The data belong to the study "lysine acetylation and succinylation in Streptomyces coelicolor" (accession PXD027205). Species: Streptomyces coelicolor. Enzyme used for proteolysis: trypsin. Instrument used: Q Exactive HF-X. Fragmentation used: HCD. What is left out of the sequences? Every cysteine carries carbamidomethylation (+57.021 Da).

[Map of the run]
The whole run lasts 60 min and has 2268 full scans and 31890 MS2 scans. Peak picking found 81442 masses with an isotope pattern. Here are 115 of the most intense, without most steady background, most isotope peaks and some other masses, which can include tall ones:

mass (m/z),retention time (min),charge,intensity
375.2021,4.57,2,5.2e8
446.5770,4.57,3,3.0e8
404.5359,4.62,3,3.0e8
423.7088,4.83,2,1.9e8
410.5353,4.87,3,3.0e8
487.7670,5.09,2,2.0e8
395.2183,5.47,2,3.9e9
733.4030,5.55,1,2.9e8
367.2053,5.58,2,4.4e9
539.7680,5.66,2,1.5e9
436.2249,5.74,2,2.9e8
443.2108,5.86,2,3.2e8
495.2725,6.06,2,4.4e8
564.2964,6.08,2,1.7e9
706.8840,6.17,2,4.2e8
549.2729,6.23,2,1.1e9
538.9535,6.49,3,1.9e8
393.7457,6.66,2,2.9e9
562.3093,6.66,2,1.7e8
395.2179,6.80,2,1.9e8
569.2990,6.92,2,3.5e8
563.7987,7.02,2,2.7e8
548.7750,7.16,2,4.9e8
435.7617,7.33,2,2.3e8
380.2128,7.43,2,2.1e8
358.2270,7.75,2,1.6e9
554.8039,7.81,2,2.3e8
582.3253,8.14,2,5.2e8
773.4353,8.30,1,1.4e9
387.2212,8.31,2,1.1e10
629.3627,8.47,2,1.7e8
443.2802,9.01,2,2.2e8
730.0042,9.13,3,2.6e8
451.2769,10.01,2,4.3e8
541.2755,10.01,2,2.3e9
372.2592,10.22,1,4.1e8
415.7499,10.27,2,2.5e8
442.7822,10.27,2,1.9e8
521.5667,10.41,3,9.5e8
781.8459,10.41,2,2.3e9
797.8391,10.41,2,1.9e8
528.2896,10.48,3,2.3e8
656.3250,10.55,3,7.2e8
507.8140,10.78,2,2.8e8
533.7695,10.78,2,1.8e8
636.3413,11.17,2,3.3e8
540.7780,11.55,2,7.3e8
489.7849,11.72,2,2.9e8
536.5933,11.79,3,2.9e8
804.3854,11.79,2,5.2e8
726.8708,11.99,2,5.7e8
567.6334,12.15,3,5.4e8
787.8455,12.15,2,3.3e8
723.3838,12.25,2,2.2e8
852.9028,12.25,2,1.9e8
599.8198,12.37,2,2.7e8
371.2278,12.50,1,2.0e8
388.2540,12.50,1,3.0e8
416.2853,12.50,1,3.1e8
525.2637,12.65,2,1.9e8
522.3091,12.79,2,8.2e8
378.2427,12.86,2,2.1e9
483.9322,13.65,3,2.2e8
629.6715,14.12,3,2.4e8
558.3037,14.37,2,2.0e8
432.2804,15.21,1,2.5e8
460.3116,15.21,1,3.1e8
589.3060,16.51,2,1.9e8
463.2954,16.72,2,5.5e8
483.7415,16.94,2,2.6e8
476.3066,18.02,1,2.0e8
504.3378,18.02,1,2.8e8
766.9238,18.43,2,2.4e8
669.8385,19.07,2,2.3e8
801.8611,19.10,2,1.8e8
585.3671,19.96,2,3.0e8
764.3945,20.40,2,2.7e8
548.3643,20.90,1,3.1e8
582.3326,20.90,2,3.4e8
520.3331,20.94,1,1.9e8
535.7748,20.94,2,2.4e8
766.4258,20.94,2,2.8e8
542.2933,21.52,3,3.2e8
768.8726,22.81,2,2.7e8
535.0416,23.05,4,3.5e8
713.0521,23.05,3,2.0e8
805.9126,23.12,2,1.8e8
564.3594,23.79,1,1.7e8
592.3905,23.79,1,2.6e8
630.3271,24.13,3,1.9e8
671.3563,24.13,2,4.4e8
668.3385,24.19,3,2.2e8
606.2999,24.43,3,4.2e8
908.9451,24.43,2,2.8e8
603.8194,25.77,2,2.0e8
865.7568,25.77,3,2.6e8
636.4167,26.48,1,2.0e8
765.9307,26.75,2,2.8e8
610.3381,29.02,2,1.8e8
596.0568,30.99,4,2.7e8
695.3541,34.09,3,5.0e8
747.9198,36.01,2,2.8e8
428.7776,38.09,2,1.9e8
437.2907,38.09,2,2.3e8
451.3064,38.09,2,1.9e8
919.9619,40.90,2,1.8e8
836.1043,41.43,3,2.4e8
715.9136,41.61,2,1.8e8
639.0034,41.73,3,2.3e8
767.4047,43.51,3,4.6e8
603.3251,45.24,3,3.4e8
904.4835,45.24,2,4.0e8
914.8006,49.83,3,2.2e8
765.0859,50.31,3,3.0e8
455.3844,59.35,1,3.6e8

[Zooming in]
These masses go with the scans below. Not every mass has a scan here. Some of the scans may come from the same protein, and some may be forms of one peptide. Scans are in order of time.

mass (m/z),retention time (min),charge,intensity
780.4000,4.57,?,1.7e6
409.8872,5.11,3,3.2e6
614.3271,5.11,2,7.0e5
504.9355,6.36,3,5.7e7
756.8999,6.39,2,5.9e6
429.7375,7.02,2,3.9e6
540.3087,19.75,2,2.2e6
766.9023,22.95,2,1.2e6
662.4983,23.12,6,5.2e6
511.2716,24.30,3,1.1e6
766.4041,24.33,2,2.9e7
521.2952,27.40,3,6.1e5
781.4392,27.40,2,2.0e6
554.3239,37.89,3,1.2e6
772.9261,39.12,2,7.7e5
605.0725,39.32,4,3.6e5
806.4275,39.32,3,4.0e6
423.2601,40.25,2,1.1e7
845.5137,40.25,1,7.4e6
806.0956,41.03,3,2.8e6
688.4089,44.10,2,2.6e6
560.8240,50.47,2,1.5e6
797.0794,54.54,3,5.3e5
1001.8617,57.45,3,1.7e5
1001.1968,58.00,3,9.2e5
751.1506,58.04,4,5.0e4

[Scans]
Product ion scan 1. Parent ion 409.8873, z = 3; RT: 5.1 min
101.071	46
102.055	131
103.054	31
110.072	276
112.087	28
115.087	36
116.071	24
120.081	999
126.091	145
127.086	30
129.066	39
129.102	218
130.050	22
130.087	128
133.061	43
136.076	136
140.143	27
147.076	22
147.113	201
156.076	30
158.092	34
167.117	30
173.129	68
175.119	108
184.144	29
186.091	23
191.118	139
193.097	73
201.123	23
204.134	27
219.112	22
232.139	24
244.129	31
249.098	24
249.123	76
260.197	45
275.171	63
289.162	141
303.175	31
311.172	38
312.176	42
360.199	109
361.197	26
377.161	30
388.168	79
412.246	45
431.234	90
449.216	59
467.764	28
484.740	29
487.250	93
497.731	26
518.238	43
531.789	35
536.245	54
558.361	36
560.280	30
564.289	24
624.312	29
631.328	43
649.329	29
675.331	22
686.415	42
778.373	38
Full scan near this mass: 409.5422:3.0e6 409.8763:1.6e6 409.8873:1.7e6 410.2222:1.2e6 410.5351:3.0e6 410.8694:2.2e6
Possible identities:
1) FEQHQAQVIK (prob. 0.99)
Source protein: Small ribosomal subunit protein bS1 (rpsA, Q9S2K5)
Marked peaks:
101.071 imm. Q
102.055 imm. E
110.072 imm. H
120.081 imm. F
129.102 y1-H2O
130.087 y1-NH3
147.113 y1
249.123 a2
260.197 y2
412.246 y7^2
467.764 y8-NH3^2
484.740 b8^2
531.789 y9-H2O^2
558.361 y5
686.415 y6

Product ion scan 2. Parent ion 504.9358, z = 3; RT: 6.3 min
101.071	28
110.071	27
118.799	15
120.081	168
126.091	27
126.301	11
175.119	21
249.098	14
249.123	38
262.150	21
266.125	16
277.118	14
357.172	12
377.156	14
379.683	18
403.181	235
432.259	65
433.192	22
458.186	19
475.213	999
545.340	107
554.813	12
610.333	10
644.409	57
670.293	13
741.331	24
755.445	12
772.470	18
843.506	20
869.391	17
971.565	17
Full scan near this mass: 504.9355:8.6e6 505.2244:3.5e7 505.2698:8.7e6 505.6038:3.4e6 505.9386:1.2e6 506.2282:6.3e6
Compared with scan 1, the neutral mass is about 285.15 Da heavier. Moved by the same mass, divided by the ion's charge: that scan's y1 to 432.259 (y3 here), y2 to 545.340 (y4 here), y5 to 843.506 (y7 here), y6 to 971.565 (y8 here), y7^2 to 554.813 (y9^2 here).
Possible identities:
1) FEQHQAQVIK[Acetyl]SR (prob. 0.99)
Source protein: Small ribosomal subunit protein bS1 (rpsA, Q9S2K5)
Marked peaks:
101.071 imm. Q
110.071 imm. H
120.081 imm. F
126.091 imm. K(ac)-NH3
175.119 y1
249.123 a2
262.150 y2
277.118 b2
432.259 y3
545.340 y4
554.813 y9^2
610.333 y10-NH3^2
644.409 y5
670.293 b5
741.331 b6
755.445 y6-NH3
772.470 y6
843.506 y7
869.391 b7
971.565 y8

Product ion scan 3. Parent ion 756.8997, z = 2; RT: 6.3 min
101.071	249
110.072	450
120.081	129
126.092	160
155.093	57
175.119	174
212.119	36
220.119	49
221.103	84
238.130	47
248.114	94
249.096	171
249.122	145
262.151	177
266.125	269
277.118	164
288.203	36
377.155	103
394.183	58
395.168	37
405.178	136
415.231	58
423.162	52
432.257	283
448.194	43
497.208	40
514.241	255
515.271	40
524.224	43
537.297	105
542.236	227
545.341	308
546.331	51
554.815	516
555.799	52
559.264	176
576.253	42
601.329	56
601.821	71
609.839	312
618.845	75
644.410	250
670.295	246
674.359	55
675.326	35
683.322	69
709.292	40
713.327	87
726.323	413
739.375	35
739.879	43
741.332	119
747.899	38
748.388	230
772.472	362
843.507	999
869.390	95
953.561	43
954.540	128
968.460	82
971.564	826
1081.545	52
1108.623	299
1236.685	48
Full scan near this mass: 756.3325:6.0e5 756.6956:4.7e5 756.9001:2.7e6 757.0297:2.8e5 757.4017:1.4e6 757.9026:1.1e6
Same neutral mass as scan 2, in a different charge state and at about the same time. The peaks in common include that scan's y2, y3, y4, y5, y6, y7, y8 and y9^2.
Possible identities:
1) FEQHQAQVIK[Acetyl]SR (prob. 0.99)
Source protein: Small ribosomal subunit protein bS1 (rpsA, Q9S2K5)
Marked peaks:
101.071 imm. Q
110.072 imm. H
120.081 imm. F
126.092 imm. K(ac)-NH3
175.119 y1
238.130 internal-QH-CO
249.122 a2
262.151 y2
266.125 internal-QH
277.118 b2
377.155 internal-EQH-H2O
394.183 internal-QHQ
395.168 internal-EQH
405.178 b3
415.231 y3-NH3
432.257 y3
514.241 a4
524.224 b4-H2O
542.236 b4
545.341 y4
554.815 y9^2
609.839 y10-H2O^2
618.845 y10^2
644.410 y5
670.295 b5
674.359 y11-H2O^2
741.332 b6
747.899 precursor-H2O^2
748.388 precursor-NH3^2
772.472 y6
843.507 y7
869.390 b7
953.561 y8-H2O
954.540 y8-NH3
968.460 b8
971.564 y8
1081.545 b9
1108.623 y9
1236.685 y10

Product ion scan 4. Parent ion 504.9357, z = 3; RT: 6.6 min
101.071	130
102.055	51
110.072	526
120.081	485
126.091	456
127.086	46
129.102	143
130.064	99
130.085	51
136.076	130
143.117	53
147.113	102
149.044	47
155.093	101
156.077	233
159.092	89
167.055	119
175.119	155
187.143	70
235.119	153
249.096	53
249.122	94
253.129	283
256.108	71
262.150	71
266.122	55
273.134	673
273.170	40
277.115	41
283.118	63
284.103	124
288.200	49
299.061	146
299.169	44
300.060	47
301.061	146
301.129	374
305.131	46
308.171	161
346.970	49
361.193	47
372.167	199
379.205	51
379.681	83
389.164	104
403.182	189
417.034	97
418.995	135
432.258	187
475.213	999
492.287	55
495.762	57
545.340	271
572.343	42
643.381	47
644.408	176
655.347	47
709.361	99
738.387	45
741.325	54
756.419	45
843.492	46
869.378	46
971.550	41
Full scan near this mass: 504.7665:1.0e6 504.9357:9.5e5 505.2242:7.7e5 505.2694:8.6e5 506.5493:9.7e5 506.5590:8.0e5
The same precursor as scan 2 and at about the same time. Shared peaks include scan 2's b7, y1, y2, y3, y4, y5, y7 and y8.
Possible identities:
1) FEQHQAQVIK[Acetyl]SR (prob. 0.99)
Source protein: Small ribosomal subunit protein bS1 (rpsA, Q9S2K5)
Marked peaks:
101.071 imm. Q
102.055 imm. E
110.072 imm. H
120.081 imm. F
126.091 imm. K(ac)-NH3
143.117 imm. K(ac)
175.119 y1
249.122 a2
262.150 y2
273.170 y4^2
277.115 b2
299.169 internal-AQV
432.258 y3
545.340 y4
644.408 y5
741.325 b6
843.492 y7
869.378 b7
971.550 y8

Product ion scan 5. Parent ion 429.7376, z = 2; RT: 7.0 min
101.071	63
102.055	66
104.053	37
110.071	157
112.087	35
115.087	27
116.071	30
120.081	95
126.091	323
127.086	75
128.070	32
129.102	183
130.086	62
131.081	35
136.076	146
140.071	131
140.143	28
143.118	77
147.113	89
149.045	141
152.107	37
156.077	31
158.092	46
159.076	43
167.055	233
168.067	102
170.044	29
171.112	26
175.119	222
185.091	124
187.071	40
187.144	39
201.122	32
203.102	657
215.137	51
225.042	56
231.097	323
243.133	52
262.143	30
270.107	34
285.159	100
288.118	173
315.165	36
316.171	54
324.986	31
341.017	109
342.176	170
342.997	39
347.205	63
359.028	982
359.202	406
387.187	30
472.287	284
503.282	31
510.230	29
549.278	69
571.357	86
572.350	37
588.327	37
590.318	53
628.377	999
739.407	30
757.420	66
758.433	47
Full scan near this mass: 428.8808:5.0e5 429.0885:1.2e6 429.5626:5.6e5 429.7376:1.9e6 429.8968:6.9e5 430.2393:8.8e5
Possible identities:
1) TEGVIPSR (prob. 0.99)
Source protein: Small ribosomal subunit protein bS1 (rpsA, Q9S2K5)
Marked peaks:
102.055 imm. E
112.087 imm. R-NH3
158.092 y1-NH3
159.076 internal-EG-CO
175.119 y1
185.091 internal-PS
187.071 internal-EG
203.102 a2
231.097 b2
270.107 b3-H2O
288.118 b3
342.176 y3-NH3
359.202 y3
387.187 b4
472.287 y4
571.357 y5
628.377 y6
739.407 y7-H2O
757.420 y7

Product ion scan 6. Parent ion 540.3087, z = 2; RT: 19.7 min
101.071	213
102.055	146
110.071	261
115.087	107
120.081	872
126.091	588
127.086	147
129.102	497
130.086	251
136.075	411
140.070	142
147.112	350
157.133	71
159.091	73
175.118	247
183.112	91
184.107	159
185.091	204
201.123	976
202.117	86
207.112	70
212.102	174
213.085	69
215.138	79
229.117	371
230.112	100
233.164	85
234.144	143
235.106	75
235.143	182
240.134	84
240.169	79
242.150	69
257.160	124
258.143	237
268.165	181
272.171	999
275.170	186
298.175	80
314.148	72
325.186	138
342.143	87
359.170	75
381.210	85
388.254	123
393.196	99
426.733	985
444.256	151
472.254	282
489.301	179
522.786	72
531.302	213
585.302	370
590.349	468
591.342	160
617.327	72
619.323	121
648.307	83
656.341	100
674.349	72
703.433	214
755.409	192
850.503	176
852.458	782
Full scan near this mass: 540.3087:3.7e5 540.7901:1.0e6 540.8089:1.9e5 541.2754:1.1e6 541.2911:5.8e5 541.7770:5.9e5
Possible identities:
1) QTFLTTLQK (prob. 0.99)
Source protein: Small ribosomal subunit protein bS1 (rpsA, Q9S2K5)
Marked peaks:
101.071 a1
120.081 imm. F
129.102 y1-H2O
130.086 y1-NH3
147.112 y1
202.117 a2
212.102 b2-H2O
213.085 b2-NH3
230.112 b2
257.160 y2-H2O
258.143 y2-NH3
275.170 y2
359.170 b3-H2O
388.254 y3
472.254 b4-H2O
489.301 y4
531.302 precursor-H2O^2
590.349 y5
674.349 b6-H2O
703.433 y6
850.503 y7

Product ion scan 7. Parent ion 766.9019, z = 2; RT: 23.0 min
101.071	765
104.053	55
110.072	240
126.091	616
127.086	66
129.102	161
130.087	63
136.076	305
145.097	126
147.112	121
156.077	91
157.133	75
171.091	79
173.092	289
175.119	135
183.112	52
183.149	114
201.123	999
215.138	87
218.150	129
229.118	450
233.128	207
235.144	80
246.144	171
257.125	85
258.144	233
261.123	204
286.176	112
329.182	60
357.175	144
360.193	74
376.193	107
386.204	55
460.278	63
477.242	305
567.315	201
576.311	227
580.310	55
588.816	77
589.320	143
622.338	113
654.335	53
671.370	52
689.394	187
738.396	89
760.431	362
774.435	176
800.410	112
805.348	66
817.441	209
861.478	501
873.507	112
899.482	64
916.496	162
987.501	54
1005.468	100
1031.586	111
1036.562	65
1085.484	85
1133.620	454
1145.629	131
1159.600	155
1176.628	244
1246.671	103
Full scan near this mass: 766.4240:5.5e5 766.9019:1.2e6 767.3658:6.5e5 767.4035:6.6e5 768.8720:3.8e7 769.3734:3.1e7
Possible identities:
1) DLQPYVGK[Carbamyl]ELEAK (prob. 0.90)
Source protein: Small ribosomal subunit protein bS1 (rpsA, Q9S2K5)
Marked peaks:
101.071 imm. Q
129.102 y1-H2O
130.087 y1-NH3
136.076 imm. Y
147.112 y1
201.123 a2
218.150 y2
229.118 b2
329.182 a3
357.175 b3
360.193 internal-PYV
460.278 y4
580.310 y10-NH3^2
588.816 y10^2
589.320 y5
760.431 y6
800.410 y7-NH3
817.441 y7
899.482 y8-NH3
916.496 y8
1159.600 y10-NH3
1176.628 y10

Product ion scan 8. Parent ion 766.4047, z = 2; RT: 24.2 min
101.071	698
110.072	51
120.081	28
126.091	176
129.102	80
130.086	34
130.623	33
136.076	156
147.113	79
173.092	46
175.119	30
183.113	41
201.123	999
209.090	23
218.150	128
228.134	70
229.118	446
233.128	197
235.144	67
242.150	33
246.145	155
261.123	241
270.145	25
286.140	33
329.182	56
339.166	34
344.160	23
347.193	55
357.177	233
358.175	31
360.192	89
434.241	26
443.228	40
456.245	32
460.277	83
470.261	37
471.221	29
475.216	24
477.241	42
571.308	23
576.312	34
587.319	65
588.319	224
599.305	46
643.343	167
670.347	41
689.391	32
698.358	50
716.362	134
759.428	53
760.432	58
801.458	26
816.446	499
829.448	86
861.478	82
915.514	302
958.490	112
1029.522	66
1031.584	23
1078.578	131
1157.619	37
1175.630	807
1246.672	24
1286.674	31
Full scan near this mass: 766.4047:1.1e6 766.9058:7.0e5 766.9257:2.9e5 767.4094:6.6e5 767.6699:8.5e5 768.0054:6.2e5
Compared with scan 7, this peptide measures about 0.99 Da lighter. Shared peaks include scan 7's b2, b3, y1, y2 and y4. Shifted by that mass, divided by the ion's charge: that scan's y6 to 759.428, y7 to 816.446, y8 to 915.514, y10 to 1175.630, y10^2 to 588.319.
Possible identities:
1) DLQPYVGK[Acetyl]ELEAK (prob. 0.99)
Source protein: Small ribosomal subunit protein bS1 (rpsA, Q9S2K5)
Marked peaks:
101.071 imm. Q
126.091 imm. K(ac)-NH3
129.102 y1-H2O
130.086 y1-NH3
136.076 imm. Y
147.113 y1
201.123 a2
218.150 y2
228.134 internal-GK[Acetyl]
229.118 b2
233.128 internal-PY-CO
242.150 internal-LQ
261.123 internal-PY
329.182 a3
339.166 b3-H2O
347.193 y3
357.177 b3
360.192 internal-PYV
456.245 internal-VGK[Acetyl]E
460.277 y4
470.261 internal-GK[Acetyl]EL
571.308 y5-H2O
587.319 internal-PYVGK[Acetyl]
588.319 y10^2
643.343 y11-H2O^2
716.362 b6
759.428 y6
816.446 y7
915.514 y8
1078.578 y9
1157.619 y10-H2O
1175.630 y10
1286.674 y11-NH3

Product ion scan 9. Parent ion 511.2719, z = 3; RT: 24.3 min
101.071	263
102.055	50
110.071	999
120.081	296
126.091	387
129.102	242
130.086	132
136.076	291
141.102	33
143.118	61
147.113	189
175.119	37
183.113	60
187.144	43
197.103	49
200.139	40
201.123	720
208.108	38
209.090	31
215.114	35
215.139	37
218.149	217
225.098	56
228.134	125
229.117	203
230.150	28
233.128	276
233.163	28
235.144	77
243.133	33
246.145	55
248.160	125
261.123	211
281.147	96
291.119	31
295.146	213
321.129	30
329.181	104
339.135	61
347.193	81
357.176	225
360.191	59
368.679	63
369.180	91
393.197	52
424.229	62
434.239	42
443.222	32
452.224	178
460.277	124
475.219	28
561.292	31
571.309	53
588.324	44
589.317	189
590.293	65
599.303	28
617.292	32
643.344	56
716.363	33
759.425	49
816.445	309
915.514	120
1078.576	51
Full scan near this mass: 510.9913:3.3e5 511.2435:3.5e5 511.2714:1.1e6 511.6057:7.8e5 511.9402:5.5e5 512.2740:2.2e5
Same neutral mass as scan 8, in a different charge state and at about the same time. Shared peaks include scan 8's y2, y3, y4, y6, y7, y8, y9 and y10^2.
Possible identities:
1) DLQPYVGK[Acetyl]ELEAK (prob. 0.99)
Source protein: Small ribosomal subunit protein bS1 (rpsA, Q9S2K5)
Marked peaks:
101.071 imm. Q
102.055 imm. E
126.091 imm. K(ac)-NH3
129.102 y1-H2O
130.086 y1-NH3
136.076 imm. Y
143.118 imm. K(ac)
147.113 y1
200.139 y2-H2O
201.123 a2
218.149 y2
229.117 b2
329.181 a3
347.193 y3
357.176 b3
360.191 internal-PYV
460.277 y4
571.309 y5-H2O
588.324 y10^2
589.317 y5
617.292 b5
643.344 y11-H2O^2
716.363 b6
759.425 y6
816.445 y7
915.514 y8
1078.576 y9

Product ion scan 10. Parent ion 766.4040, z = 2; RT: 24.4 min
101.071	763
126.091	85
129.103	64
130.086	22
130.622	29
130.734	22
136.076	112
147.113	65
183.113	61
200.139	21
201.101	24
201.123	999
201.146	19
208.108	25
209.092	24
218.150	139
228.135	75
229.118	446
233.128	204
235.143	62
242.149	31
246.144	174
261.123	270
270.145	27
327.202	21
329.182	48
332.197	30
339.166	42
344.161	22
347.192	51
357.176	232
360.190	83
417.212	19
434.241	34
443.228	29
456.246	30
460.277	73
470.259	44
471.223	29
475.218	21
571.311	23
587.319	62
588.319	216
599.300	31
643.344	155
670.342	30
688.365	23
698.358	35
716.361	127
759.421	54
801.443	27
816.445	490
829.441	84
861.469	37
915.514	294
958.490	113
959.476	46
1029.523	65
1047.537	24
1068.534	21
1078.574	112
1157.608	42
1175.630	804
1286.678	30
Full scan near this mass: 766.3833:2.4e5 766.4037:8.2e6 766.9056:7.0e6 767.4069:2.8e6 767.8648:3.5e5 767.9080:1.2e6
Same neutral mass as scan 9, at another charge and at about the same time. Shared peaks include that scan's y2, y3, y4, y6, y7, y8, y9 and y10^2.
Possible identities:
1) DLQPYVGK[Acetyl]ELEAK (prob. 0.99)
Source protein: Small ribosomal subunit protein bS1 (rpsA, Q9S2K5)
Marked peaks:
101.071 imm. Q
126.091 imm. K(ac)-NH3
129.103 y1-H2O
130.086 y1-NH3
136.076 imm. Y
147.113 y1
200.139 y2-H2O
201.123 a2
218.150 y2
228.135 internal-GK[Acetyl]
229.118 b2
233.128 internal-PY-CO
242.149 internal-LQ
261.123 internal-PY
327.202 internal-VGK[Acetyl]
329.182 a3
339.166 b3-H2O
347.192 y3
357.176 b3
360.190 internal-PYV
417.212 internal-PYVG
456.246 internal-VGK[Acetyl]E
460.277 y4
470.259 internal-GK[Acetyl]EL
571.311 y5-H2O
587.319 internal-PYVGK[Acetyl]
588.319 y10^2
643.344 y11-H2O^2
688.365 a6
716.361 b6
759.421 y6
816.445 y7
915.514 y8
1078.574 y9
1175.630 y10

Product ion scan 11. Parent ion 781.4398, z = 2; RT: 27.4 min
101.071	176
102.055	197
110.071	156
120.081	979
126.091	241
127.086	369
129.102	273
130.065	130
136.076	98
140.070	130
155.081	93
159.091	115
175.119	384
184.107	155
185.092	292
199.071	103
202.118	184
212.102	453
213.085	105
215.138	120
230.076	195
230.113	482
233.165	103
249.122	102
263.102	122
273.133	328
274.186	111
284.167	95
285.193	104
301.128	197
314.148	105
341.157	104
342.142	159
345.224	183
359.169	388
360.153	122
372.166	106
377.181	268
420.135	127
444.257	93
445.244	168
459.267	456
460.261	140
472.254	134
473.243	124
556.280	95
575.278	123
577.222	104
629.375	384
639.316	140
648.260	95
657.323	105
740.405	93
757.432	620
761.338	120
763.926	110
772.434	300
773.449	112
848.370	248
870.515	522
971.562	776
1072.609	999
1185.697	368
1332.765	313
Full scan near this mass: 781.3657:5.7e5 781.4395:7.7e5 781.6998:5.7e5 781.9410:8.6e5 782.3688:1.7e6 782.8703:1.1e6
Relative to scan 6, this peptide measures about 482.26 Da heavier. Shared peaks include that scan's b2. Shifted by that mass: that scan's y1 to 629.375 (y5 here), y2 to 757.432 (y6 here), y3 to 870.515 (y7 here), y4 to 971.562 (y8 here), y5 to 1072.609 (y9 here).
Possible identities:
1) QTFLTTLQK[Acetyl]GQVR (prob. 0.99)
Source protein: Small ribosomal subunit protein bS1 (rpsA, Q9S2K5)
Marked peaks:
101.071 a1
120.081 imm. F
126.091 imm. K(ac)-NH3
175.119 y1
202.118 a2
212.102 b2-H2O
213.085 b2-NH3
215.138 internal-LT
230.113 b2
249.122 internal-TF
274.186 y2
359.169 b3-H2O
360.153 b3-NH3
377.181 b3
459.267 y4
472.254 b4-H2O
473.243 b4-NH3
629.375 y5
740.405 y6-NH3
757.432 y6
772.434 precursor-H2O^2
870.515 y7
971.562 y8
1072.609 y9
1185.697 y10
1332.765 y11

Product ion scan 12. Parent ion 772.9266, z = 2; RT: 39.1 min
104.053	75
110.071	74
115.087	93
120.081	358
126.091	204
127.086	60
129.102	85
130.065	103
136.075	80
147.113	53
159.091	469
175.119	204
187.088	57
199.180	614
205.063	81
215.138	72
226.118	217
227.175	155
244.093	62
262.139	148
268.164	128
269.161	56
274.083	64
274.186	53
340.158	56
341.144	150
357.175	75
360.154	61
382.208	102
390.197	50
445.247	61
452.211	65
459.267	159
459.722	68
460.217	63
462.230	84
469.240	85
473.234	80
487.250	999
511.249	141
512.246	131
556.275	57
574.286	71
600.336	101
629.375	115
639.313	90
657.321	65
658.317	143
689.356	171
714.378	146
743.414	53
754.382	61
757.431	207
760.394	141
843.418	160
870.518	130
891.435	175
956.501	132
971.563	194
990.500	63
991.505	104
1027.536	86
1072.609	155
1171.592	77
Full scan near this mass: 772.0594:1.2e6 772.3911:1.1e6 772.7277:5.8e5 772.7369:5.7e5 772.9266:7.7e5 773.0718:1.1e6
Against scan 11, this peptide measures about 17.03 Da lighter. Recurring here: scan 11's y1, y2, y4, y5, y6, y7, y8 and y9. Moved by the same mass: that scan's b3 to 360.154.
Possible identities:
1) [Gln->pyro-Glu]-QTFLTTLQK[Acetyl]GQVR (prob. 0.99)
Source protein: Small ribosomal subunit protein bS1 (rpsA, Q9S2K5)
Marked peaks:
120.081 imm. F
126.091 imm. K(ac)-NH3
175.119 y1
274.186 y2
360.154 b3
445.247 a4
459.267 y4
473.234 b4
556.275 b5-H2O
574.286 b5
629.375 y5
657.321 b6-H2O
757.431 y6
870.518 y7
971.563 y8
1072.609 y9

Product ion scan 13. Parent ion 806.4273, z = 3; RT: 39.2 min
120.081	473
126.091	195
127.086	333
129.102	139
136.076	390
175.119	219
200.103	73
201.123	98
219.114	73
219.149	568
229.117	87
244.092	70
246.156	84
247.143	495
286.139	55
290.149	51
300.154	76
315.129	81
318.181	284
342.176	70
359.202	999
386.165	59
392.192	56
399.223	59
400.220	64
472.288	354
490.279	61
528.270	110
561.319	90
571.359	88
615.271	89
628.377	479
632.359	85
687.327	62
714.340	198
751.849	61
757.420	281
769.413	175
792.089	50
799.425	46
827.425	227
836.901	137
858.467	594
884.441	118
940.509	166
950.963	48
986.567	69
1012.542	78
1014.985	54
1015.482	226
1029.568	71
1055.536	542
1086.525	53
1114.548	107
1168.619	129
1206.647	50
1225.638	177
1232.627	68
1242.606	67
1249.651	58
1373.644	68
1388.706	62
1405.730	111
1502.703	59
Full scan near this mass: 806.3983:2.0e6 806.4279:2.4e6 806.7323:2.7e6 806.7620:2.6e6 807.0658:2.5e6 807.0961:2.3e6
Relative to scan 5, this peptide measures about 1558.80 Da heavier. Shared peaks include that scan's y1, y3, y4, y5, y6 and y7.
Possible identities:
1) VDRDEVLLDIGYK[Carbamyl]TEGVIPSR (prob. 0.90)
Source protein: Small ribosomal subunit protein bS1 (rpsA, Q9S2K5)
Marked peaks:
136.076 imm. Y
175.119 y1
201.123 internal-EV-CO
229.117 internal-EV
286.139 internal-DIG
342.176 y3-NH3
359.202 y3
392.192 internal-GYK[Carbamyl]
399.223 internal-LDIG
472.288 y4
528.270 b9^2
571.359 y5
615.271 b5
628.377 y6
714.340 b6
757.420 y7
799.425 a7
827.425 b7
858.467 y8
940.509 b8
1012.542 y9-NH3
1029.568 y9
1055.536 b9
1168.619 b10
1225.638 b11
1232.627 y11-NH3
1249.651 y11
1388.706 b12

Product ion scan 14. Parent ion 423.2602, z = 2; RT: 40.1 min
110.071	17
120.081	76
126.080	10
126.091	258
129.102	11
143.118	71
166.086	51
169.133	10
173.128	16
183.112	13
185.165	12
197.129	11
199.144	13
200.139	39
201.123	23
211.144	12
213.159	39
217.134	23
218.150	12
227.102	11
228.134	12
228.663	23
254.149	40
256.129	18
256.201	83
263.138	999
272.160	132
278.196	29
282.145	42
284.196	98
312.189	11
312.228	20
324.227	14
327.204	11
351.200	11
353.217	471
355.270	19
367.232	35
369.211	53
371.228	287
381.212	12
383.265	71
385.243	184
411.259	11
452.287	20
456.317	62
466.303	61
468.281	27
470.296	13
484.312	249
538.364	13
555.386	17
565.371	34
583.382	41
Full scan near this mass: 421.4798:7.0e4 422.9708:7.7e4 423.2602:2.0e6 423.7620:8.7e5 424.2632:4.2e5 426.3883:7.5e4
Possible identities:
1) VTK[Acetyl]LVPF (prob. 0.98)
Source protein: Small ribosomal subunit protein bS1 (rpsA, Q9S2K5)
Marked peaks:
120.081 imm. F
126.091 imm. K(ac)-NH3
143.118 imm. K(ac)
166.086 y1
169.133 internal-VP-CO
173.128 a2
183.112 b2-H2O
185.165 internal-LV-CO
197.129 internal-VP
201.123 b2
213.159 internal-LV
254.149 internal-TK[Acetyl]-H2O
256.201 internal-K[Acetyl]L-CO
263.138 y2
272.160 internal-TK[Acetyl]
284.196 internal-K[Acetyl]L
353.217 b3-H2O
367.232 internal-TK[Acetyl]L-H2O
371.228 b3
383.265 internal-K[Acetyl]LV
385.243 internal-TK[Acetyl]L
456.317 a4
466.303 b4-H2O
484.312 b4
555.386 a5
565.371 b5-H2O
583.382 b5

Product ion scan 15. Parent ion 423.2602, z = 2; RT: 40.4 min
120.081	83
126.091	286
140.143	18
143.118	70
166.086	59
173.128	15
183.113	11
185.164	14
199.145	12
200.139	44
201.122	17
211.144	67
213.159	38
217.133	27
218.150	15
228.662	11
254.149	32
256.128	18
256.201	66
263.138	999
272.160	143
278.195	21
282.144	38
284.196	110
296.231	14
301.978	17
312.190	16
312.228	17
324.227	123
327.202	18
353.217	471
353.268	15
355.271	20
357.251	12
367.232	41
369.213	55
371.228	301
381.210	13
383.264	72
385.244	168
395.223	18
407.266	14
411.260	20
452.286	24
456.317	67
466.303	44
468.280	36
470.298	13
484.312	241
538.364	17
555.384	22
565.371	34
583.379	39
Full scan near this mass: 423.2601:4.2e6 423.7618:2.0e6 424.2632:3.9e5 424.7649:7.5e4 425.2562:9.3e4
Same precursor as scan 14 and at about the same time. Recurring here: that scan's b2, b3, b4, b5, y1 and y2.
Possible identities:
1) VTK[Acetyl]LVPF (prob. 0.98)
Source protein: Small ribosomal subunit protein bS1 (rpsA, Q9S2K5)
Marked peaks:
120.081 imm. F
126.091 imm. K(ac)-NH3
143.118 imm. K(ac)
166.086 y1
173.128 a2
183.113 b2-H2O
185.164 internal-LV-CO
201.122 b2
213.159 internal-LV
254.149 internal-TK[Acetyl]-H2O
256.201 internal-K[Acetyl]L-CO
263.138 y2
272.160 internal-TK[Acetyl]
284.196 internal-K[Acetyl]L
353.217 b3-H2O
367.232 internal-TK[Acetyl]L-H2O
371.228 b3
383.264 internal-K[Acetyl]LV
385.244 internal-TK[Acetyl]L
456.317 a4
466.303 b4-H2O
484.312 b4
555.384 a5
565.371 b5-H2O
583.379 b5

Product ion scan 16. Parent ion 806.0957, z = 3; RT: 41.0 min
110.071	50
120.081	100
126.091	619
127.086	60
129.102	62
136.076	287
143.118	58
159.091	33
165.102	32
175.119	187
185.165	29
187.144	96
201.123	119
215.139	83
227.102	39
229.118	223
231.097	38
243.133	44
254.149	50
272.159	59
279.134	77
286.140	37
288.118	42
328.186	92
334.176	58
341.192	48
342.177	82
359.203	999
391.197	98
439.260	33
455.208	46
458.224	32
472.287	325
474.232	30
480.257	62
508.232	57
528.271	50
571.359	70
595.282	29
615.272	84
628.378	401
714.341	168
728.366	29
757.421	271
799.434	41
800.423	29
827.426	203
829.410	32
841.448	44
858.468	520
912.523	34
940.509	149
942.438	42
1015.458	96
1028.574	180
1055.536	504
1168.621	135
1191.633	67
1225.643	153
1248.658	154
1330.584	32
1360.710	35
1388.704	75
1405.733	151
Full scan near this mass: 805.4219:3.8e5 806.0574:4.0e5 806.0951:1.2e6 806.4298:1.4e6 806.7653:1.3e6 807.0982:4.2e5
Relative to scan 13, the neutral mass is about 0.99 Da lighter. Shared peaks include that scan's b12, y1, y3, y4, y5, y6, y7 and y8. Shifted by that mass: that scan's y9 to 1028.574, y11 to 1248.658.
Possible identities:
1) VDRDEVLLDIGYK[Acetyl]TEGVIPSR (prob. 0.99)
Source protein: Small ribosomal subunit protein bS1 (rpsA, Q9S2K5)
Marked peaks:
126.091 imm. K(ac)-NH3
136.076 imm. Y
143.118 imm. K(ac)
175.119 y1
201.123 internal-EV-CO
229.118 internal-EV
231.097 internal-TE
254.149 internal-K[Acetyl]T-H2O
272.159 internal-K[Acetyl]T
286.140 internal-DIG
288.118 internal-TEG
334.176 internal-YK[Acetyl]
341.192 y3-H2O
342.177 y3-NH3
359.203 y3
391.197 internal-GYK[Acetyl]
458.224 internal-K[Acetyl]TEG
472.287 y4
528.271 b9^2
571.359 y5
615.272 b5
628.378 y6
714.341 b6
757.421 y7
799.434 a7
800.423 precursor-NH3^3
827.426 b7
841.448 y8-NH3
858.468 y8
940.509 b8
1028.574 y9
1055.536 b9
1168.621 b10
1191.633 y10
1225.643 b11
1248.658 y11
1360.710 a12
1388.704 b12

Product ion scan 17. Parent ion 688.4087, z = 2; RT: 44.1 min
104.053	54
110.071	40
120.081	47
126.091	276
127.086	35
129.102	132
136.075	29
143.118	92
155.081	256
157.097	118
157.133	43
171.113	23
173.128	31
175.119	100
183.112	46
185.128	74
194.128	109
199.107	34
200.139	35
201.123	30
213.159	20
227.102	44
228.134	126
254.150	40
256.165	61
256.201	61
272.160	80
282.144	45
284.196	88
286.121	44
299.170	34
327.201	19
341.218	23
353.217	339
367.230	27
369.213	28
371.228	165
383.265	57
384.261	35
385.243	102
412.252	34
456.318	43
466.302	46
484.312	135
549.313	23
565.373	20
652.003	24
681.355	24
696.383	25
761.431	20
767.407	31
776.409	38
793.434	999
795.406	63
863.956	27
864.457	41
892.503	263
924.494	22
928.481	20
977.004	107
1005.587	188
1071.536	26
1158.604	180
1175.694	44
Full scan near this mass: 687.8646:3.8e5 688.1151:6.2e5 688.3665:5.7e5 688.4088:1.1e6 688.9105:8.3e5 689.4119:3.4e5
Compared with scan 14, the neutral mass is about 530.30 Da heavier. Shared peaks include that scan's b2, b3 and b4. Moved by the same mass: that scan's y1 to 696.383 (y6 here), y2 to 793.434 (y7 here).
Possible identities:
1) VTK[Acetyl]LVPFGAFVR (prob. 0.99)
Source protein: Small ribosomal subunit protein bS1 (rpsA, Q9S2K5)
Marked peaks:
120.081 imm. F
126.091 imm. K(ac)-NH3
143.118 imm. K(ac)
173.128 a2
175.119 y1
183.112 b2-H2O
201.123 b2
213.159 internal-LV
254.150 internal-TK[Acetyl]-H2O
256.201 internal-K[Acetyl]L-CO
272.160 internal-TK[Acetyl]
284.196 internal-K[Acetyl]L
353.217 b3-H2O
367.230 internal-TK[Acetyl]L-H2O
371.228 b3
383.265 internal-K[Acetyl]LV
385.243 internal-TK[Acetyl]L
456.318 a4
466.302 b4-H2O
484.312 b4
549.313 y5
565.373 b5-H2O
696.383 y6
776.409 y7-NH3
793.434 y7
892.503 y8
1005.587 y9
1175.694 y10

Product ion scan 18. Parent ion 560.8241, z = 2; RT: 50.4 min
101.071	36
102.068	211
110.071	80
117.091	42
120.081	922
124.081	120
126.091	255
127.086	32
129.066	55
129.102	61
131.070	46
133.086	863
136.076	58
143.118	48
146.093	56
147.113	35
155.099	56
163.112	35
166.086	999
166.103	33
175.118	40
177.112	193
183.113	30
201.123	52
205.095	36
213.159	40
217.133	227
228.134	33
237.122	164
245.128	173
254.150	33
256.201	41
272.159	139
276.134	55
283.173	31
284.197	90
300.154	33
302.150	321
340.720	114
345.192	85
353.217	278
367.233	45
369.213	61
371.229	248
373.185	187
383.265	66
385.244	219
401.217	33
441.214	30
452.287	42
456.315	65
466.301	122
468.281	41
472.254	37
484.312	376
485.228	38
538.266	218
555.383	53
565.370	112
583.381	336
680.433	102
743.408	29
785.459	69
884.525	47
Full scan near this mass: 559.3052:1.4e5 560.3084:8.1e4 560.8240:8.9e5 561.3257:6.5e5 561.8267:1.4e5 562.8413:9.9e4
Compared with scan 17, this peptide measures about 255.17 Da lighter. The peaks in common include that scan's b2, b3 and b4. Moved by the same mass: that scan's y6 to 441.214 (y4 here), y7 to 538.266 (y5 here).
Possible identities:
1) VTK[Acetyl]LVPFGAF (prob. 0.99)
Source protein: Small ribosomal subunit protein bS1 (rpsA, Q9S2K5)
Marked peaks:
101.071 internal-GA-CO
120.081 imm. F
126.091 imm. K(ac)-NH3
129.066 internal-GA
143.118 imm. K(ac)
166.086 y1
183.113 b2-H2O
201.123 b2
205.095 internal-FG
213.159 internal-LV
217.133 internal-PF-CO
237.122 y2
245.128 internal-PF
254.150 internal-TK[Acetyl]-H2O
256.201 internal-K[Acetyl]L-CO
272.159 internal-TK[Acetyl]
276.134 y3-H2O
284.197 internal-K[Acetyl]L
302.150 internal-PFG
340.720 b6^2
353.217 b3-H2O
367.233 internal-TK[Acetyl]L-H2O
371.229 b3
373.185 internal-PFGA
383.265 internal-K[Acetyl]LV
385.244 internal-TK[Acetyl]L
401.217 internal-VPFG
441.214 y4
456.315 a4
466.301 b4-H2O
484.312 b4
538.266 y5
555.383 a5
565.370 b5-H2O
583.381 b5
680.433 b6
884.525 b8

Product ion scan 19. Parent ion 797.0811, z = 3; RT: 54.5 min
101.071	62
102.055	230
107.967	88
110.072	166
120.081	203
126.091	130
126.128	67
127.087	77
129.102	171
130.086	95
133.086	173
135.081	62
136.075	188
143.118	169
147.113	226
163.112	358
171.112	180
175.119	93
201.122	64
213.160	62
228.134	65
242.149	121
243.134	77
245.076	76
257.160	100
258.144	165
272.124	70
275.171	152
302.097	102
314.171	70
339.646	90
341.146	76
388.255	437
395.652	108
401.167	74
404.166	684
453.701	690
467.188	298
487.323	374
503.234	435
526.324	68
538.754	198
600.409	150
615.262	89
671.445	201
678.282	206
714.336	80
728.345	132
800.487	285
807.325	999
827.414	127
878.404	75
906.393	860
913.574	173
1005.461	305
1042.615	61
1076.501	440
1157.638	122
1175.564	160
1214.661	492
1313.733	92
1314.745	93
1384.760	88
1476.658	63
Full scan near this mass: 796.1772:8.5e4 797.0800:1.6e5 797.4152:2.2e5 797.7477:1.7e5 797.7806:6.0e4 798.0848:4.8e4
Possible identities:
1) HDVDPNEVVAVGDEIEALVLQK (prob. 0.99)
Source protein: Small ribosomal subunit protein bS1 (rpsA, Q9S2K5)
Marked peaks:
101.071 imm. Q
102.055 imm. E
110.072 imm. H
129.102 y1-H2O
130.086 y1-NH3
143.118 internal-VA-CO
147.113 y1
171.112 internal-VA
213.160 internal-LV
228.134 internal-AVG
242.149 internal-LQ
243.134 internal-EI
245.076 internal-DE
257.160 y2-H2O
258.144 y2-NH3
272.124 internal-VGD
275.171 y2
302.097 internal-GDE
314.171 internal-IEA
339.646 b6^2
341.146 internal-PNE
388.255 y3
395.652 b7-NH3^2
401.167 internal-VGDE
404.166 b7^2
453.701 b8^2
467.188 b4
487.323 y4
503.234 b9^2
538.754 b10^2
600.409 y5
671.445 y6
678.282 b6
800.487 y7
807.325 b7
878.404 a8
906.393 b8
913.574 y8
1005.461 b9
1042.615 y9
1076.501 b10
1157.638 y10
1175.564 b11
1214.661 y11
1313.733 y12
1314.745 y12 iso1
1384.760 y13
1476.658 b14

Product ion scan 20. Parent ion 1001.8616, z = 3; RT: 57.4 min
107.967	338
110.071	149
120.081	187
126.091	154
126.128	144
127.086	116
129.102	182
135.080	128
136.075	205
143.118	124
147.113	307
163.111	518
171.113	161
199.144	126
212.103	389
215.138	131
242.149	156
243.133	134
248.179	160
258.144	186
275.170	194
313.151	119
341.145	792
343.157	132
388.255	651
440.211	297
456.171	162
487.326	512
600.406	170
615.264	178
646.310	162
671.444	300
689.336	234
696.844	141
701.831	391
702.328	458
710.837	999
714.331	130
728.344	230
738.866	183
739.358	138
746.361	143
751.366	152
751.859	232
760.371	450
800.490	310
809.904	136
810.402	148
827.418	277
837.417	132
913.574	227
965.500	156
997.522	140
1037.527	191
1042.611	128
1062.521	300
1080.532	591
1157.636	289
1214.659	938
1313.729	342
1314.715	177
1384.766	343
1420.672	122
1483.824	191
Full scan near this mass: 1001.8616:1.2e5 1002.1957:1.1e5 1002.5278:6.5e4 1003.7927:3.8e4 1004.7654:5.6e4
Possible identities:
1) ELSIK[Acetyl]HDVDPN[Deamidated]EVVAVGDEIEALVLQK isolated at M+1 (prob. 0.90)
Source protein: Small ribosomal subunit protein bS1 (rpsA, Q9S2K5)
Marked peaks:
110.071 imm. H
126.091 imm. K(ac)-NH3
129.102 y1-H2O
143.118 imm. K(ac)
147.113 y1
171.113 internal-VA
199.144 internal-VV
215.138 a2
242.149 internal-LQ
243.133 b2
258.144 y2-NH3
275.170 y2
388.255 y3
487.326 y4
600.406 y5
646.310 b11^2
671.444 y6
701.831 b12-H2O^2
702.328 b12-NH3^2
710.837 b12^2
751.366 b13-H2O^2
751.859 b13-NH3^2
760.371 b13^2
800.490 y7
809.904 b14^2
810.402 b14^2 iso1
913.574 y8
1042.611 y9
1062.521 b9-NH3
1157.636 y10
1214.659 y11
1313.729 y12
1384.766 y13
1420.672 b12
1483.824 y14

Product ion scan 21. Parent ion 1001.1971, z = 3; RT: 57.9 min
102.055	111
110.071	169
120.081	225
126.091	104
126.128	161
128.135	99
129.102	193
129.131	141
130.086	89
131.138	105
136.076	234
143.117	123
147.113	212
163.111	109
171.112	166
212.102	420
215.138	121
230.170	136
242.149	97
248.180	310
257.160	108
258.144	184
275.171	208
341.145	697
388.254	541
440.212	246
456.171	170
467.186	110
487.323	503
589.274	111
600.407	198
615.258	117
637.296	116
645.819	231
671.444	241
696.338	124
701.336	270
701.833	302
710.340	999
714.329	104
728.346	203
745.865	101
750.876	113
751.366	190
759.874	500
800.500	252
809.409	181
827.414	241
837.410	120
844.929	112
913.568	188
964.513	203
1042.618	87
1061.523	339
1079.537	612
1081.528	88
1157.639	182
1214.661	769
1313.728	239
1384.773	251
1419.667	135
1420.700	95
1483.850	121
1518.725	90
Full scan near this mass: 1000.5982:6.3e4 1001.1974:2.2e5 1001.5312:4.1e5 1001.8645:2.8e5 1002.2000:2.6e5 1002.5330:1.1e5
Against scan 19, the neutral mass is about 612.35 Da heavier. Shared peaks include that scan's y5, y6, y8, y9, y10, y11, y12 and y13. Shifted by that mass, divided by the ion's charge: scan 19's b4 to 1079.537 (b9 here), b6^2 to 645.819 (b11^2 here), b7 to 1419.667 (b12 here), b7^2 to 710.340 (b12^2 here), b8^2 to 759.874 (b13^2 here).
Possible identities:
1) ELSIK[Acetyl]HDVDPNEVVAVGDEIEALVLQK (prob. 0.99)
Source protein: Small ribosomal subunit protein bS1 (rpsA, Q9S2K5)
Marked peaks:
102.055 a1
110.071 imm. H
126.091 imm. K(ac)-NH3
129.102 y1-H2O
130.086 y1-NH3
143.117 imm. K(ac)
147.113 y1
171.112 internal-VA
212.102 internal-PN
215.138 a2
242.149 internal-LQ
257.160 y2-H2O
258.144 y2-NH3
275.171 y2
341.145 internal-PNE
388.254 y3
440.212 internal-PNEV
456.171 internal-DPNE
467.186 internal-HDVD
487.323 y4
600.407 y5
645.819 b11^2
671.444 y6
701.336 b12-H2O^2
701.833 b12-NH3^2
710.340 b12^2
750.876 b13-H2O^2
751.366 b13-NH3^2
759.874 b13^2
809.409 b14^2
844.929 b15^2
913.568 y8
964.513 b8
1042.618 y9
1061.523 b9-H2O
1079.537 b9
1157.639 y10
1214.661 y11
1313.728 y12
1384.773 y13
1419.667 b12

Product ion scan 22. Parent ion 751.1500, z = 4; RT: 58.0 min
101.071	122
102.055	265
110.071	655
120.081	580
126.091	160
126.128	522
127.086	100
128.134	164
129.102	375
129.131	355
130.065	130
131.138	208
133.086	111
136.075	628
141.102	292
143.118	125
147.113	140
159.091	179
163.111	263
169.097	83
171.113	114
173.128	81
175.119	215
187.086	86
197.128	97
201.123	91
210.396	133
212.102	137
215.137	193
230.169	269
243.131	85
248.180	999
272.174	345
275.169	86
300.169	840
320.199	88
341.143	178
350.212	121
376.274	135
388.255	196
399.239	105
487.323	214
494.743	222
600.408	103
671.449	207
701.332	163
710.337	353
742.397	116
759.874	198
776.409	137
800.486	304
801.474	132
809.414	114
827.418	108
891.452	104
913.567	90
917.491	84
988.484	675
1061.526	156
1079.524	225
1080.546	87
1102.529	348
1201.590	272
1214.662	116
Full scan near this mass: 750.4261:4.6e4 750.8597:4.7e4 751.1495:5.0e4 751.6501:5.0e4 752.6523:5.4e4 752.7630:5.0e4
Same neutral mass as scan 21, at another charge and at about the same time. The peaks in common include scan 21's y1, y2, y3, y4, y5, y6, y8 and y11.
Possible identities:
1) ELSIK[Acetyl]HDVDPNEVVAVGDEIEALVLQK (prob. 0.98)
Source protein: Small ribosomal subunit protein bS1 (rpsA, Q9S2K5)
Marked peaks:
101.071 imm. Q
102.055 a1
110.071 imm. H
126.091 imm. K(ac)-NH3
129.102 y1-H2O
143.118 imm. K(ac)
147.113 y1
215.137 a2
243.131 b2
275.169 y2
341.143 internal-PNE
388.255 y3
487.323 y4
600.408 y5
671.449 y6
701.332 b12-H2O^2
710.337 b12^2
759.874 b13^2
800.486 y7
809.414 b14^2
913.567 y8
1061.526 b9-H2O
1079.524 b9
1201.590 b22^2
1214.662 y11

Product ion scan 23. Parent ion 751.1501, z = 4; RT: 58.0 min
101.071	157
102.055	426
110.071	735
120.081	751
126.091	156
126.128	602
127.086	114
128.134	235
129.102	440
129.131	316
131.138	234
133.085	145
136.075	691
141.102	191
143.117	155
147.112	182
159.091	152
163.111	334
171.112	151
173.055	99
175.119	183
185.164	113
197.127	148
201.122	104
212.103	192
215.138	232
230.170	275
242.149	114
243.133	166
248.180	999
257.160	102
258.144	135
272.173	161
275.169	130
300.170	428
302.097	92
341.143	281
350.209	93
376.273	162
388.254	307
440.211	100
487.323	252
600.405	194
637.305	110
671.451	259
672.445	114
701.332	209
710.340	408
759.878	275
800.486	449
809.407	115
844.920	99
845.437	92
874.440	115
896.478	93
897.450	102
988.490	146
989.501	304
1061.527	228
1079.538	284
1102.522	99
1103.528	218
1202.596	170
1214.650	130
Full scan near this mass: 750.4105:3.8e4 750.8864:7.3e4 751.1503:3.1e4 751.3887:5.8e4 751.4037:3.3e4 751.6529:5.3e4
Same precursor as scan 22 and at about the same time. Shared peaks include that scan's y1, y2, y3, y4, y5, y6, y7 and y11.
Possible identities:
1) ELSIK[Acetyl]HDVDPNEVVAVGDEIEALVLQK (prob. 0.98)
Source protein: Small ribosomal subunit protein bS1 (rpsA, Q9S2K5)
Marked peaks:
101.071 imm. Q
102.055 a1
110.071 imm. H
126.091 imm. K(ac)-NH3
129.102 y1-H2O
143.117 imm. K(ac)
147.112 y1
215.138 a2
243.133 b2
257.160 y2-H2O
258.144 y2-NH3
275.169 y2
302.097 internal-GDE
341.143 internal-PNE
388.254 y3
440.211 internal-PNEV
487.323 y4
600.405 y5
637.305 b11-NH3^2
671.451 y6
701.332 b12-H2O^2
710.340 b12^2
759.878 b13^2
800.486 y7
809.407 b14^2
844.920 b15^2
1061.527 b9-H2O
1079.538 b9
1214.650 y11

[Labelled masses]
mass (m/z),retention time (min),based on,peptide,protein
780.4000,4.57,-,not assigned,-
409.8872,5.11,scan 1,FEQHQAQVIK,rpsA
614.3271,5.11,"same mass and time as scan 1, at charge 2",FEQHQAQVIK,rpsA
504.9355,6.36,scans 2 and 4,FEQHQAQVIK[Acetyl]SR,rpsA
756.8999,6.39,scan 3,FEQHQAQVIK[Acetyl]SR,rpsA
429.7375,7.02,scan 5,TEGVIPSR,rpsA
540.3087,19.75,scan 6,QTFLTTLQK,rpsA
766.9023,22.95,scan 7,DLQPYVGK[Carbamyl]ELEAK,rpsA
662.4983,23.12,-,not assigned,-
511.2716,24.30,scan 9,DLQPYVGK[Acetyl]ELEAK,rpsA
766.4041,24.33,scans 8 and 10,DLQPYVGK[Acetyl]ELEAK,rpsA
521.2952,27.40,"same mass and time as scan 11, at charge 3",QTFLTTLQK[Acetyl]GQVR,rpsA
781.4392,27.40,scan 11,QTFLTTLQK[Acetyl]GQVR,rpsA
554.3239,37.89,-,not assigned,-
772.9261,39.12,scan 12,[Gln->pyro-Glu]-QTFLTTLQK[Acetyl]GQVR,rpsA
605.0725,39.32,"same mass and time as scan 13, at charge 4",VDRDEVLLDIGYK[Carbamyl]TEGVIPSR,rpsA
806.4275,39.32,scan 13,VDRDEVLLDIGYK[Carbamyl]TEGVIPSR,rpsA
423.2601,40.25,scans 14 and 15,VTK[Acetyl]LVPF,rpsA
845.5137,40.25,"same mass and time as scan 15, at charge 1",VTK[Acetyl]LVPF,rpsA
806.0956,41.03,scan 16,VDRDEVLLDIGYK[Acetyl]TEGVIPSR,rpsA
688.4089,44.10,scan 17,VTK[Acetyl]LVPFGAFVR,rpsA
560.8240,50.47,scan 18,VTK[Acetyl]LVPFGAF,rpsA
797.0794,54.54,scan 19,HDVDPNEVVAVGDEIEALVLQK,rpsA
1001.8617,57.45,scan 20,ELSIK[Acetyl]HDVDPN[Deamidated]EVVAVGDEIEALVLQK isolated at M+1,rpsA
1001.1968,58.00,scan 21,ELSIK[Acetyl]HDVDPNEVVAVGDEIEALVLQK,rpsA
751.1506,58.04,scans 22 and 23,ELSIK[Acetyl]HDVDPNEVVAVGDEIEALVLQK,rpsA

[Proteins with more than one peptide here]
- Scans 1, 2, 3, 4, 5, 6, 7, 8, 9, 10, 11, 12, 13, 14, 15, 16, 17, 18, 19, 20, 21, 22 and 23: 12 peptides of Small ribosomal subunit protein bS1 (rpsA, Q9S2K5). These scans cover residues 49-96, 163-175, 203-215, 304-315 and 433-444 of its 502 residues.